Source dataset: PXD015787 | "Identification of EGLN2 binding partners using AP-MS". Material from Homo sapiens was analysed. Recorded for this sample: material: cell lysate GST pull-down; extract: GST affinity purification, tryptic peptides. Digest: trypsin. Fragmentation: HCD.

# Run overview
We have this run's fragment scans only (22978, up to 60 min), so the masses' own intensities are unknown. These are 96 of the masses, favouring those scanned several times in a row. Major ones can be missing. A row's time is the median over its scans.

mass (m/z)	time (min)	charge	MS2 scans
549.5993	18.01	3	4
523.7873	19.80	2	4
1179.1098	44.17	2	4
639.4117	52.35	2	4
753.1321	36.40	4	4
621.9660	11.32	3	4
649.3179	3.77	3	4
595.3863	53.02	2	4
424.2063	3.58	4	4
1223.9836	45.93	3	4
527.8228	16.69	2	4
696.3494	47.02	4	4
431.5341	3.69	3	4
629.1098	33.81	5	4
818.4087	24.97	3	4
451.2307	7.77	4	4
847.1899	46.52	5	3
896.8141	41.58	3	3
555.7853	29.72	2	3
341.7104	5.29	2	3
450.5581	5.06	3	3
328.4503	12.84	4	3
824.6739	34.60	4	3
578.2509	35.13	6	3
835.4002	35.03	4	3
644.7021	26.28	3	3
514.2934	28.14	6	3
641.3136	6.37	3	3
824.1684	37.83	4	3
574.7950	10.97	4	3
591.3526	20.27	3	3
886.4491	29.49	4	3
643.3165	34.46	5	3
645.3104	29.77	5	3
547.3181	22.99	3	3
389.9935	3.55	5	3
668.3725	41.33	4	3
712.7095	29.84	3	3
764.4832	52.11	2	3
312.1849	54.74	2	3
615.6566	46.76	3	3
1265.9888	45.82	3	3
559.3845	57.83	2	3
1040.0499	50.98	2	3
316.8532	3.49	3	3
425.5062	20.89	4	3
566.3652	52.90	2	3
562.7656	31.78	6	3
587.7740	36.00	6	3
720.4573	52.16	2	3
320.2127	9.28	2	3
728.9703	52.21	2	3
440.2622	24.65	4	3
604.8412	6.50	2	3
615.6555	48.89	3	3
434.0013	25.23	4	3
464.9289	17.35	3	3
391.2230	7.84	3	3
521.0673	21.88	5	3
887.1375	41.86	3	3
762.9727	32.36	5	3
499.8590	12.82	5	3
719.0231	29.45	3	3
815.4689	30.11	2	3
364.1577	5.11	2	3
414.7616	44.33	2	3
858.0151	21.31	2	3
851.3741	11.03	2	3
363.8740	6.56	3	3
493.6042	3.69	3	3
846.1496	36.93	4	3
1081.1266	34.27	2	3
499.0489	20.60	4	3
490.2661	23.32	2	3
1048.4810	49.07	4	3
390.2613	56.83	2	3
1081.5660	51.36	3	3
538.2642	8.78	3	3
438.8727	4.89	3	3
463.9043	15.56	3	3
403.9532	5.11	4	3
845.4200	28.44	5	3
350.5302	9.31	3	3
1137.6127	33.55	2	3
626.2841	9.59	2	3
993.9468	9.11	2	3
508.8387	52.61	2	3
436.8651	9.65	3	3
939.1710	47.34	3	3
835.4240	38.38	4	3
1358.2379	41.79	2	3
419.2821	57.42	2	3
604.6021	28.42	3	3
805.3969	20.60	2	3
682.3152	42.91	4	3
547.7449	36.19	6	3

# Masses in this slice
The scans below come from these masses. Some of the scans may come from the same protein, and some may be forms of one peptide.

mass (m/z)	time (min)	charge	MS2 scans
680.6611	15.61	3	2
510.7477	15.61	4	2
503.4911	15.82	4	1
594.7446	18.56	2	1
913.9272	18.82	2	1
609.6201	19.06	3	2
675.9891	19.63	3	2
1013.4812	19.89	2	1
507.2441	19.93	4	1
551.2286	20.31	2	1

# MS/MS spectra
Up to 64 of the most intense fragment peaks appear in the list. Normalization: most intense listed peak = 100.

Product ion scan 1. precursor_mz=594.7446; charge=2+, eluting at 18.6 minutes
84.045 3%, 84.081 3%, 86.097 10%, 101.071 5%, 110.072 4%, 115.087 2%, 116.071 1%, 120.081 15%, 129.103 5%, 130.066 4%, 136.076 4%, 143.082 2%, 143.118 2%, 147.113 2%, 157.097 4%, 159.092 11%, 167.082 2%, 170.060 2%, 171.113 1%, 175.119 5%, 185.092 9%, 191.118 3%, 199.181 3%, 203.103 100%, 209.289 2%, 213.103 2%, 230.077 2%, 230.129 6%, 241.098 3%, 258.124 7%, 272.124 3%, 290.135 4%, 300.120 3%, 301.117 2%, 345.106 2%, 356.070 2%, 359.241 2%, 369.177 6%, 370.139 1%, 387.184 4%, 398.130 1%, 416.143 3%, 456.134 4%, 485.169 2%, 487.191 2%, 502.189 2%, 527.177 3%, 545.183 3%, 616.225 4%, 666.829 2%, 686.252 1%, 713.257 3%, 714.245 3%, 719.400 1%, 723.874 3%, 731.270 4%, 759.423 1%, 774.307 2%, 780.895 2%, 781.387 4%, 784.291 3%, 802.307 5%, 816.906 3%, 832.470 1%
Matched peaks: [(203.10, "y2 +PS"), (290.14, "y3 +S"), (387.18, "y4 +P"), (258.12, "b2 +WA"), (502.19, "b4 +ED"), (616.23, "b6 +GG"), (731.27, "b7 +D"), (802.31, "b8 +A"), (185.09, "y2-H2O"), (272.12, "y3-H2O"), (369.18, "y4-H2O"), (713.26, "b7-H2O"), (784.29, "b8-H2O"), (230.13, "a2"), (774.31, "a8"), (230.08, "DGG internal"), (301.12, "GGDA internal"), (345.11, "DGGD internal"), (84.05, "immonium E-H2O"), (159.09, "immonium W")]
Match: WAEDGGDAPSPS - confident
Source protein: Prolyl hydroxylase EGLN2 (EGLN2, Q96KS0)

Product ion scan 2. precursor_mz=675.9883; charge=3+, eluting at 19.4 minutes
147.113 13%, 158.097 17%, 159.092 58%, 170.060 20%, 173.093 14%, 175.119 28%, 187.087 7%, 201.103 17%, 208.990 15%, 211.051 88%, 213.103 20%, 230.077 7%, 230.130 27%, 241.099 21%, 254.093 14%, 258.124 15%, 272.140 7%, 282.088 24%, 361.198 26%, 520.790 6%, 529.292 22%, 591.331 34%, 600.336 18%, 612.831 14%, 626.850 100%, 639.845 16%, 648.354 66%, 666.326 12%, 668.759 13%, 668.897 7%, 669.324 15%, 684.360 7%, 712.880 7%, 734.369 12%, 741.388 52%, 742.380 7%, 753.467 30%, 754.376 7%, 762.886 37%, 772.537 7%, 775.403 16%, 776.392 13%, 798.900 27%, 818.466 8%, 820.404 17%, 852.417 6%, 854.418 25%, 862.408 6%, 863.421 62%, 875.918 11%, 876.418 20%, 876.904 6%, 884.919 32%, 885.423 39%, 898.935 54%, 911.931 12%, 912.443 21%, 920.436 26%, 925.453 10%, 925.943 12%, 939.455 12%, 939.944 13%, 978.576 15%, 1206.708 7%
Matched peaks: [(175.12, "y1 +R"), (529.29, "y4 +PWA"), (520.79, "y8++"), (612.83, "y10++ +PS"), (648.35, "y11++ +A"), (734.37, "y13++ +GD"), (762.89, "y14++ +G"), (820.40, "y15++ +D"), (884.92, "y16++ +E"), (920.44, "y17++ +A"), (258.12, "b2 +WA"), (639.85, "y11-NH3++"), (754.38, "y14-NH3++"), (875.92, "y16-H2O++"), (876.42, "y16-NH3++"), (911.93, "y17-NH3++"), (230.13, "a2"), (230.08, "DGG internal"), (159.09, "immonium W"), (885.42, "y16++ isotope")]
Match: WAEDGGDAPSPSK[Carbamyl]RPWAR - likely
Source protein: Prolyl hydroxylase EGLN2 (EGLN2, Q96KS0), if the peptide is right

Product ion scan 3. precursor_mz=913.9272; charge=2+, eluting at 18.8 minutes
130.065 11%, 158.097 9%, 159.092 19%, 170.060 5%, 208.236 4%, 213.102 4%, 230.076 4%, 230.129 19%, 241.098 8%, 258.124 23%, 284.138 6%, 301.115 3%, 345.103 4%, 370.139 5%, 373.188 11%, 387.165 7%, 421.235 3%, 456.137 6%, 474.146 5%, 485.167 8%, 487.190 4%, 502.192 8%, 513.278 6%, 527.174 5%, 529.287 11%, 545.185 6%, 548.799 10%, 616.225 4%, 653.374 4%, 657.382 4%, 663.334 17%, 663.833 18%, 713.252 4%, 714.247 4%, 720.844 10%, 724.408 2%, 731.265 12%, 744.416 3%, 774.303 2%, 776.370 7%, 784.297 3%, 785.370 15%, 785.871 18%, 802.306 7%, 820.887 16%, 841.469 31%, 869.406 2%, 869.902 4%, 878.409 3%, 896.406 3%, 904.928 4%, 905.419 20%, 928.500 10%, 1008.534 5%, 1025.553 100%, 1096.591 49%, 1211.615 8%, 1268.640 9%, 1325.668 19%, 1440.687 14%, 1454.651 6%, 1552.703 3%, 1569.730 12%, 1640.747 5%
Against scan 1, the neutral mass is about 638.37 Da heavier. Shared peaks include scan 1's b2, b4, b7 and b8. Shifted by that mass: scan 1's y2 to 841.47 (y7 here), y3 to 928.50 (y8 here), y4 to 1025.55 (y9 here).
Matched peaks: [(373.19, "y3 +PWA"), (529.29, "y4 +R"), (657.38, "y5 +K"), (744.42, "y6 +S"), (841.47, "y7 +P"), (928.50, "y8 +S"), (1025.55, "y9 +P"), (513.28, "y9++"), (1096.59, "y10 +A"), (548.80, "y10++"), (1211.62, "y11 +D"), (1268.64, "y12 +G"), (1325.67, "y13 +G"), (663.33, "y13++"), (1440.69, "y14 +D"), (720.84, "y14++"), (1569.73, "y15 +E"), (785.37, "y15++"), (1640.75, "y16 +A"), (820.89, "y16++"), (258.12, "b2 +WA"), (387.17, "b3 +E"), (502.19, "b4 +D"), (731.27, "b7 +GGD"), (802.31, "b8 +A"), (1454.65, "b14"), (776.37, "b15++ +P"), (869.41, "b16++ +W"), (1008.53, "y9-NH3"), (1552.70, "y15-NH3"), (713.25, "b7-H2O"), (784.30, "b8-H2O"), (230.13, "a2"), (774.30, "a8"), (904.93, "prec-H2O++"), (905.42, "prec-NH3++"), (230.08, "DGG internal"), (284.14, "PW internal"), (301.12, "GGDA internal"), (345.10, "DGGD internal"), (653.37, "PSPSKR internal"), (159.09, "immonium W"), (663.83, "y13++ isotope"), (785.87, "y15++ isotope"), (869.90, "b16++ isotope")]
Match: WAEDGGDAPSPSKRPWA - confident
Source protein: Prolyl hydroxylase EGLN2 (EGLN2, Q96KS0)

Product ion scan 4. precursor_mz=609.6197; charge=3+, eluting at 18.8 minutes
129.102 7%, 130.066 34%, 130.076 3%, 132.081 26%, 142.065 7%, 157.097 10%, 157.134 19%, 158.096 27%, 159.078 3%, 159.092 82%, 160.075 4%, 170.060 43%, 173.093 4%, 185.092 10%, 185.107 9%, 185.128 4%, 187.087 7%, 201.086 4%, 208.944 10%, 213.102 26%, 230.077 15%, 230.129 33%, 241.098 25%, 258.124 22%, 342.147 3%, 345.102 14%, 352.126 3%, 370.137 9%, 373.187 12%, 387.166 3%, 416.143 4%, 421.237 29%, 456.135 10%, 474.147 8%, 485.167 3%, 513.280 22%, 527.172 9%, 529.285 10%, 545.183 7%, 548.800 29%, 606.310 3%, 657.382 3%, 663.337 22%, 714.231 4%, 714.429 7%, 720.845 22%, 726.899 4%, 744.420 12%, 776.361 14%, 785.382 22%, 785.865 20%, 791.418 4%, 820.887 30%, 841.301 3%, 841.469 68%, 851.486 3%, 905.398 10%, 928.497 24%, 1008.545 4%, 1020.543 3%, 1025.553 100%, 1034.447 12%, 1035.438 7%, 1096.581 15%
Same neutral mass as scan 3, at another charge and at about the same time. The peaks in common include that scan's y8, y9, y9++, y10, y10++, y13++, y14++ and y16++.
Matched peaks: [(373.19, "y3 +PWA"), (529.29, "y4 +R"), (657.38, "y5 +K"), (744.42, "y6 +S"), (841.47, "y7 +P"), (421.24, "y7++"), (928.50, "y8 +S"), (1025.55, "y9 +P"), (513.28, "y9++"), (1096.58, "y10 +A"), (548.80, "y10++"), (606.31, "y11++ +D"), (663.34, "y13++ +GG"), (720.85, "y14++ +D"), (820.89, "y16++ +AE"), (258.12, "b2 +WA"), (387.17, "b3 +E"), (776.36, "b15++"), (230.13, "a2"), (157.10, "PS-CO internal"), (173.09, "AE-CO internal"), (185.09, "PS internal"), (201.09, "AE internal"), (230.08, "DGG internal"), (345.10, "DGGD internal"), (159.09, "immonium W")]
Match: WAEDGGDAPSPSKRPWA - confident
Source protein: Prolyl hydroxylase EGLN2 (EGLN2, Q96KS0)

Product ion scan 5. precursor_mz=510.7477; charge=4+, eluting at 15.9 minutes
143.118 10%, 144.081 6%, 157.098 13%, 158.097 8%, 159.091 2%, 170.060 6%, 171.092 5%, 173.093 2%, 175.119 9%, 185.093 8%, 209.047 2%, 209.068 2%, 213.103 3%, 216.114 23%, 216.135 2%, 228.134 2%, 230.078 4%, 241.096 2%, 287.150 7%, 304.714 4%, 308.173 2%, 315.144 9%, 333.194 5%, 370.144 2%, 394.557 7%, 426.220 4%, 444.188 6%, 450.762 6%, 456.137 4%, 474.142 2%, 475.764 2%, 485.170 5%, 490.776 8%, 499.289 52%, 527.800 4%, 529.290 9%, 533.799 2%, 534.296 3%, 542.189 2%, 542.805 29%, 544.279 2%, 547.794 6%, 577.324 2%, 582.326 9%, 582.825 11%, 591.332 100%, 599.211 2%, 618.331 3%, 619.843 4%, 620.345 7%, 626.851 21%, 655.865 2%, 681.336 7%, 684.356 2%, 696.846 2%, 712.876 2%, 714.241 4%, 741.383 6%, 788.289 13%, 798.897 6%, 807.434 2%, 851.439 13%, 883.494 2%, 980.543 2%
Matched peaks: [(175.12, "y1 +R"), (529.29, "y4 +PWA"), (450.76, "y7++ +SKR"), (499.29, "y8++ +P"), (333.19, "y8+++"), (542.81, "y9++ +S"), (591.33, "y10++ +P"), (394.56, "y10+++"), (626.85, "y11++ +A"), (684.36, "y12++ +D"), (712.88, "y13++ +G"), (741.38, "y14++ +G"), (798.90, "y15++ +D"), (315.14, "b2 +[Carbamidomethyl]-WA"), (444.19, "b3 +E"), (788.29, "b7"), (883.49, "y7-NH3"), (980.54, "y8-NH3"), (490.78, "y8-NH3++"), (533.80, "y9-H2O++"), (534.30, "y9-NH3++"), (582.33, "y10-H2O++"), (582.83, "y10-NH3++"), (618.33, "y11-NH3++"), (216.11, "a1"), (287.15, "a2"), (157.10, "PS-CO internal"), (185.09, "PS internal"), (216.14, "SK internal"), (230.08, "DGG internal"), (159.09, "immonium W")]
Match: [Carbamidomethyl]-WAEDGGDAPSPSKRPWAR - possible; or WAE[Carbamidomethyl]DGGDAPSPSKRPWAR - unlikely
Localization is not certain.
Source protein: Prolyl hydroxylase EGLN2 (EGLN2, Q96KS0), if the peptide is right

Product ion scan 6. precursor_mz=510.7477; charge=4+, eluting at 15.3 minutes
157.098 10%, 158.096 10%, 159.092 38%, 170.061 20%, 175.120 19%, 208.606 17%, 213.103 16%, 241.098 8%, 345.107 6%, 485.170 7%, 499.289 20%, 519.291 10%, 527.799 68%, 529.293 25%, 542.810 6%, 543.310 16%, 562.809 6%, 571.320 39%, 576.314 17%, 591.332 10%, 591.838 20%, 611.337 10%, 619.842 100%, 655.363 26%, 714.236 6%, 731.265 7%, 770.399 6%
Matched peaks: [(175.12, "y1 +R"), (529.29, "y4 +PWA"), (527.80, "y8++"), (571.32, "y9++ +S"), (619.84, "y10++ +P"), (655.36, "y11++ +A"), (731.27, "b7"), (519.29, "y8-NH3++"), (562.81, "y9-NH3++"), (611.34, "y10-NH3++"), (345.11, "DGGD internal"), (159.09, "immonium W")]
Match: WAEDGGDAPSPSK[Carbamidomethyl]RPWAR - unlikely
Source protein: Prolyl hydroxylase EGLN2 (EGLN2, Q96KS0), if the peptide is right

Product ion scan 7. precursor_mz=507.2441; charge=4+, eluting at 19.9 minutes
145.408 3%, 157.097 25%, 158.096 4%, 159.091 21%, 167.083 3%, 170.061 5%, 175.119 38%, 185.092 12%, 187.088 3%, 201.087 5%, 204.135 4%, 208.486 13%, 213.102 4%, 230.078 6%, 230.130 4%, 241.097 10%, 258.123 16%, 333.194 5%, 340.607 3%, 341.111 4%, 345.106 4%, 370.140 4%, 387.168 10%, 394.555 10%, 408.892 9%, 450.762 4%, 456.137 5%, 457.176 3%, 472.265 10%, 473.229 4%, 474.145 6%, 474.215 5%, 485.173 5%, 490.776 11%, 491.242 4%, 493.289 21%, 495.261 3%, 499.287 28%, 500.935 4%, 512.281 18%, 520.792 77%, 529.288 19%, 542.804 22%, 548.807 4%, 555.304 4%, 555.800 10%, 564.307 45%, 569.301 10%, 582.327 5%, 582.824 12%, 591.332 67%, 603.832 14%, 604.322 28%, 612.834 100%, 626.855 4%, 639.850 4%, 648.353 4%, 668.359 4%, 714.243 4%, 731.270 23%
Compared with scan 3, the neutral mass is about 199.11 Da heavier. The peaks in common include that scan's b2, b3 and b7. Shifted by that mass, divided by the ion's charge: that scan's y9++ to 612.83 (y10++ here), y10++ to 648.35 (y11++ here).
Matched peaks: [(175.12, "y1 +R"), (529.29, "y4 +PWA"), (472.27, "y7++ +SK[Carbamyl]R"), (520.79, "y8++ +P"), (564.31, "y9++ +S"), (612.83, "y10++ +P"), (408.89, "y10+++"), (648.35, "y11++ +A"), (258.12, "b2 +WA"), (387.17, "b3 +E"), (731.27, "b7"), (668.36, "y5-NH3"), (512.28, "y8-NH3++"), (555.30, "y9-H2O++"), (603.83, "y10-H2O++"), (604.32, "y10-NH3++"), (230.13, "a2"), (157.10, "PS-CO internal"), (167.08, "PS-H2O internal"), (185.09, "PS internal"), (201.09, "AE internal"), (230.08, "DGG internal"), (345.11, "DGGD internal"), (159.09, "immonium W")]
Match: WAEDGGDAPSPSK[Carbamyl]RPWAR - probable
Source protein: Prolyl hydroxylase EGLN2 (EGLN2, Q96KS0)

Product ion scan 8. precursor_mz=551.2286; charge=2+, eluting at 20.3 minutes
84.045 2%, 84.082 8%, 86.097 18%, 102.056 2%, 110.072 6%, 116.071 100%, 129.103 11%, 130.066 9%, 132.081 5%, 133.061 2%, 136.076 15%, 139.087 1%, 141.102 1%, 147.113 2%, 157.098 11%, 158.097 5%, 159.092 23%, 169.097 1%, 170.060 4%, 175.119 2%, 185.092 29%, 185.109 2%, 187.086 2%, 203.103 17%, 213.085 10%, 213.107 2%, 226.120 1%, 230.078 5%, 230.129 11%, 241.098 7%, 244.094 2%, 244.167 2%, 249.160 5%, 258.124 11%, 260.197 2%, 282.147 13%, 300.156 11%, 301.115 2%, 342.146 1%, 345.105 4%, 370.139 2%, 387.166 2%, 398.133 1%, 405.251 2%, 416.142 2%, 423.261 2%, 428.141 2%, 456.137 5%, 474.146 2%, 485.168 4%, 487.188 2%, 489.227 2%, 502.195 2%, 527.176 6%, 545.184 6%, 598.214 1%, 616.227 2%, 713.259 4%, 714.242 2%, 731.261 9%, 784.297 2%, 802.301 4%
Against scan 1, this peptide measures about 87.03 Da lighter. The peaks in common include that scan's b2, b4, b7 and b8. Moved by the same mass: that scan's y2 to 116.07 (y1 here), y3 to 203.10 (y2 here), y4 to 300.16 (y3 here).
Matched peaks: [(116.07, "y1 +P"), (203.10, "y2 +S"), (300.16, "y3 +P"), (258.12, "b2 +WA"), (387.17, "b3 +E"), (502.20, "b4 +D"), (731.26, "b7 +GGD"), (802.30, "b8 +A"), (185.09, "y2-H2O"), (282.15, "y3-H2O"), (713.26, "b7-H2O"), (784.30, "b8-H2O"), (230.13, "a2"), (141.10, "AP-CO internal"), (169.10, "AP internal"), (230.08, "DGG internal"), (244.09, "GDA internal"), (301.12, "GGDA internal"), (345.11, "DGGD internal"), (84.05, "immonium E-H2O"), (102.06, "immonium E"), (159.09, "immonium W")]
Match: WAEDGGDAPSP - confident
Source protein: Prolyl hydroxylase EGLN2 (EGLN2, Q96KS0)

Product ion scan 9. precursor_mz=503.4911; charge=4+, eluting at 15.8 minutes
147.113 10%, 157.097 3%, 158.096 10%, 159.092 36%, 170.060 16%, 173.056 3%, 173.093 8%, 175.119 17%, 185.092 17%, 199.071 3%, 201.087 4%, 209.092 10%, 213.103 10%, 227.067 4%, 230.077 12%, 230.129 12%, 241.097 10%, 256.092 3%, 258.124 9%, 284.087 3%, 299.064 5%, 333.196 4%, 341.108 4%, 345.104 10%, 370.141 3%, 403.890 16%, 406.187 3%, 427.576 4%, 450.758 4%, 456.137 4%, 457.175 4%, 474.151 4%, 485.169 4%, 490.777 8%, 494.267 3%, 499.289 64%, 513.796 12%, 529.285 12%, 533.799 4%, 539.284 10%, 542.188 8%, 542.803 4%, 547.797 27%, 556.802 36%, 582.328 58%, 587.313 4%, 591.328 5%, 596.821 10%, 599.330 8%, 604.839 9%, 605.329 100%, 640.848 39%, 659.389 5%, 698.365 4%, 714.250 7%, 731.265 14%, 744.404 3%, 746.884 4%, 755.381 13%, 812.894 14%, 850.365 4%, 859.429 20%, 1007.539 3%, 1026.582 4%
Compared with scan 7, this peptide measures about 15.01 Da lighter. Shared peaks include scan 7's b2, b7, y1 and y4. Moved by the same mass, divided by the ion's charge: that scan's y9++ to 556.80, y10++ to 605.33, y10+++ to 403.89, y11++ to 640.85.
Matched peaks: [(175.12, "y1 +R"), (529.29, "y4 +PWA"), (450.76, "y7++ +SKR"), (499.29, "y8++ +P"), (333.20, "y8+++"), (556.80, "y9++ +S[Formyl]"), (605.33, "y10++ +P"), (403.89, "y10+++"), (640.85, "y11++ +A"), (698.37, "y12++ +D"), (755.38, "y14++ +GG"), (812.89, "y15++ +D"), (258.12, "b2 +WA"), (731.27, "b7"), (490.78, "y8-NH3++"), (547.80, "y9-H2O++"), (596.82, "y10-NH3++"), (230.13, "a2"), (157.10, "PS-CO internal"), (173.06, "DG internal"), (173.09, "AE-CO internal"), (185.09, "PS internal"), (201.09, "AE internal"), (230.08, "DGG internal"), (345.10, "DGGD internal"), (159.09, "immonium W")]
Match: WAEDGGDAPS[Formyl]PSKRPWAR - probable
Source protein: Prolyl hydroxylase EGLN2 (EGLN2, Q96KS0)

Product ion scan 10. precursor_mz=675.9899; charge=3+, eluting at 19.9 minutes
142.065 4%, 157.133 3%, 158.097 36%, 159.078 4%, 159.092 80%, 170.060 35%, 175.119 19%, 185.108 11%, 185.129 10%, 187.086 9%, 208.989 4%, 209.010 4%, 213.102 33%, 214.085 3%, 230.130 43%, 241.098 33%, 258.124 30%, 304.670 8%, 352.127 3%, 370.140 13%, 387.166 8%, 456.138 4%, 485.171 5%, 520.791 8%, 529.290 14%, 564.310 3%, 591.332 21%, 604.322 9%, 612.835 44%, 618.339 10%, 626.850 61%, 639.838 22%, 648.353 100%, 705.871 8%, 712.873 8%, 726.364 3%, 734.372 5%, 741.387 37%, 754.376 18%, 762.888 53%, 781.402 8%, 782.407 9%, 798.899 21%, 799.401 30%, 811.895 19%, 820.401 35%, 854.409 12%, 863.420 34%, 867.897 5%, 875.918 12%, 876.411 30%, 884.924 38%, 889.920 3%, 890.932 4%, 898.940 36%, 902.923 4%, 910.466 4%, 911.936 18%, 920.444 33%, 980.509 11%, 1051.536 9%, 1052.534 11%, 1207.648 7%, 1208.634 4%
The same neutral mass as scan 7, in a different charge state and at about the same time. Recurring here: scan 7's b2, b3, y1, y4, y8++, y9++, y10++ and y11++.
Matched peaks: [(175.12, "y1 +R"), (529.29, "y4 +PWA"), (520.79, "y8++"), (564.31, "y9++ +S"), (612.84, "y10++ +P"), (648.35, "y11++ +A"), (705.87, "y12++ +D"), (734.37, "y13++ +G"), (762.89, "y14++ +G"), (820.40, "y15++ +D"), (884.92, "y16++ +E"), (920.44, "y17++ +A"), (258.12, "b2 +WA"), (387.17, "b3 +E"), (1207.65, "y10-NH3"), (604.32, "y10-NH3++"), (639.84, "y11-NH3++"), (754.38, "y14-NH3++"), (811.90, "y15-NH3++"), (875.92, "y16-H2O++"), (876.41, "y16-NH3++"), (911.94, "y17-NH3++"), (230.13, "a2"), (159.09, "immonium W")]
Match: WAEDGGDAPSPSK[Carbamyl]RPWAR - probable
Source protein: Prolyl hydroxylase EGLN2 (EGLN2, Q96KS0)

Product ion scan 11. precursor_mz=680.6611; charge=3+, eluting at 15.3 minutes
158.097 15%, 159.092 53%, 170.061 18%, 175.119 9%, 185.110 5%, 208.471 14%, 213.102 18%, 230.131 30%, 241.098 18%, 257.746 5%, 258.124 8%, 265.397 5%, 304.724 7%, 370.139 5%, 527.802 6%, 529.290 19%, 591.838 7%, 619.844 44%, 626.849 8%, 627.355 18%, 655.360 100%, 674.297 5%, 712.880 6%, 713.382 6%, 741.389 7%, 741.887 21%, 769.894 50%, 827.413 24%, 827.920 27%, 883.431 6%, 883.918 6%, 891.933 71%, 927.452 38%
Against scan 10, this peptide measures about 14.01 Da heavier. The peaks in common include that scan's b2, y1 and y4. Moved by the same mass, divided by the ion's charge: that scan's y8++ to 527.80, y10++ to 619.84, y11++ to 655.36, y12++ to 712.88, y13++ to 741.39.
Matched peaks: [(175.12, "y1 +R"), (529.29, "y4 +PWA"), (527.80, "y8++"), (619.84, "y10++ +PS"), (655.36, "y11++ +A"), (712.88, "y12++ +D"), (741.39, "y13++ +G"), (769.89, "y14++ +G"), (827.41, "y15++ +D"), (891.93, "y16++ +E"), (927.45, "y17++ +A"), (258.12, "b2 +WA"), (230.13, "a2"), (159.09, "immonium W"), (713.38, "y12++ isotope"), (827.92, "y15++ isotope")]
Match: WAEDGGDAPSPSK[Carbamidomethyl]RPWAR - likely
Source protein: Prolyl hydroxylase EGLN2 (EGLN2, Q96KS0), if the peptide is right

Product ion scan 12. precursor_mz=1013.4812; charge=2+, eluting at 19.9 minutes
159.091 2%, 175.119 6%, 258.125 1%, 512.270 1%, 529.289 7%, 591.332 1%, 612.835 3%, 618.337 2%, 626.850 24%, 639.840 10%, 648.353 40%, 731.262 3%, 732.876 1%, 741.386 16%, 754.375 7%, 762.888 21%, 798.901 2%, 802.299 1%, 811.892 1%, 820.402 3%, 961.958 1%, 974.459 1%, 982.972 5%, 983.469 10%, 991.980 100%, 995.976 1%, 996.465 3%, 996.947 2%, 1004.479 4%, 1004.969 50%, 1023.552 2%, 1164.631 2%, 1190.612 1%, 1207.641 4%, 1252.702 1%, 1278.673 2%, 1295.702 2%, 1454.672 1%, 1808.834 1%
Matched peaks: [(175.12, "y1 +R"), (529.29, "y4 +PWA"), (612.84, "y10++"), (1295.70, "y11 +A"), (648.35, "y11++"), (762.89, "y14++ +GGD"), (820.40, "y15++ +D"), (258.13, "b2 +WA"), (731.26, "b7"), (802.30, "b8 +A"), (1023.55, "y8-NH3"), (1207.64, "y10-NH3"), (1278.67, "y11-NH3"), (639.84, "y11-NH3++"), (754.38, "y14-NH3++"), (811.89, "y15-NH3++"), (1004.48, "prec-H2O++"), (1004.97, "prec-NH3++"), (159.09, "immonium W")]
Match: WAEDGGDAPSPSK[Carbamyl]RPWAR - possible
Source protein: Prolyl hydroxylase EGLN2 (EGLN2, Q96KS0), if the peptide is right

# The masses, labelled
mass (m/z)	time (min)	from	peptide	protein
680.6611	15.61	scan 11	WAEDGGDAPSPSK[Carbamidomethyl]RPWAR (uncertain)	EGLN2, if the peptide is right
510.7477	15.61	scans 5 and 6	[Carbamidomethyl]-WAEDGGDAPSPSKRPWAR (uncertain)	EGLN2, if the peptide is right
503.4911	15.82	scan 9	WAEDGGDAPS[Formyl]PSKRPWAR	EGLN2
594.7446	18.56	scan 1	WAEDGGDAPSPS	EGLN2
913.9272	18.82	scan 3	WAEDGGDAPSPSKRPWA	EGLN2
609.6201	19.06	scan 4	WAEDGGDAPSPSKRPWA	EGLN2
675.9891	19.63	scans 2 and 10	WAEDGGDAPSPSK[Carbamyl]RPWAR	EGLN2
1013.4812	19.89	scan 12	WAEDGGDAPSPSK[Carbamyl]RPWAR (only a guess)	EGLN2, if the peptide is right
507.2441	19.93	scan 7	WAEDGGDAPSPSK[Carbamyl]RPWAR	EGLN2
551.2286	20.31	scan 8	WAEDGGDAPSP	EGLN2

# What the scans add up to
- Scans 1, 3, 4, 7, 8, 9 and 10: 4 peptides of Prolyl hydroxylase EGLN2 (EGLN2, Q96KS0). These scans cover residues 121-138 of its 407 residues. Scans 2, 5, 6, 11 and 12 may belong here too.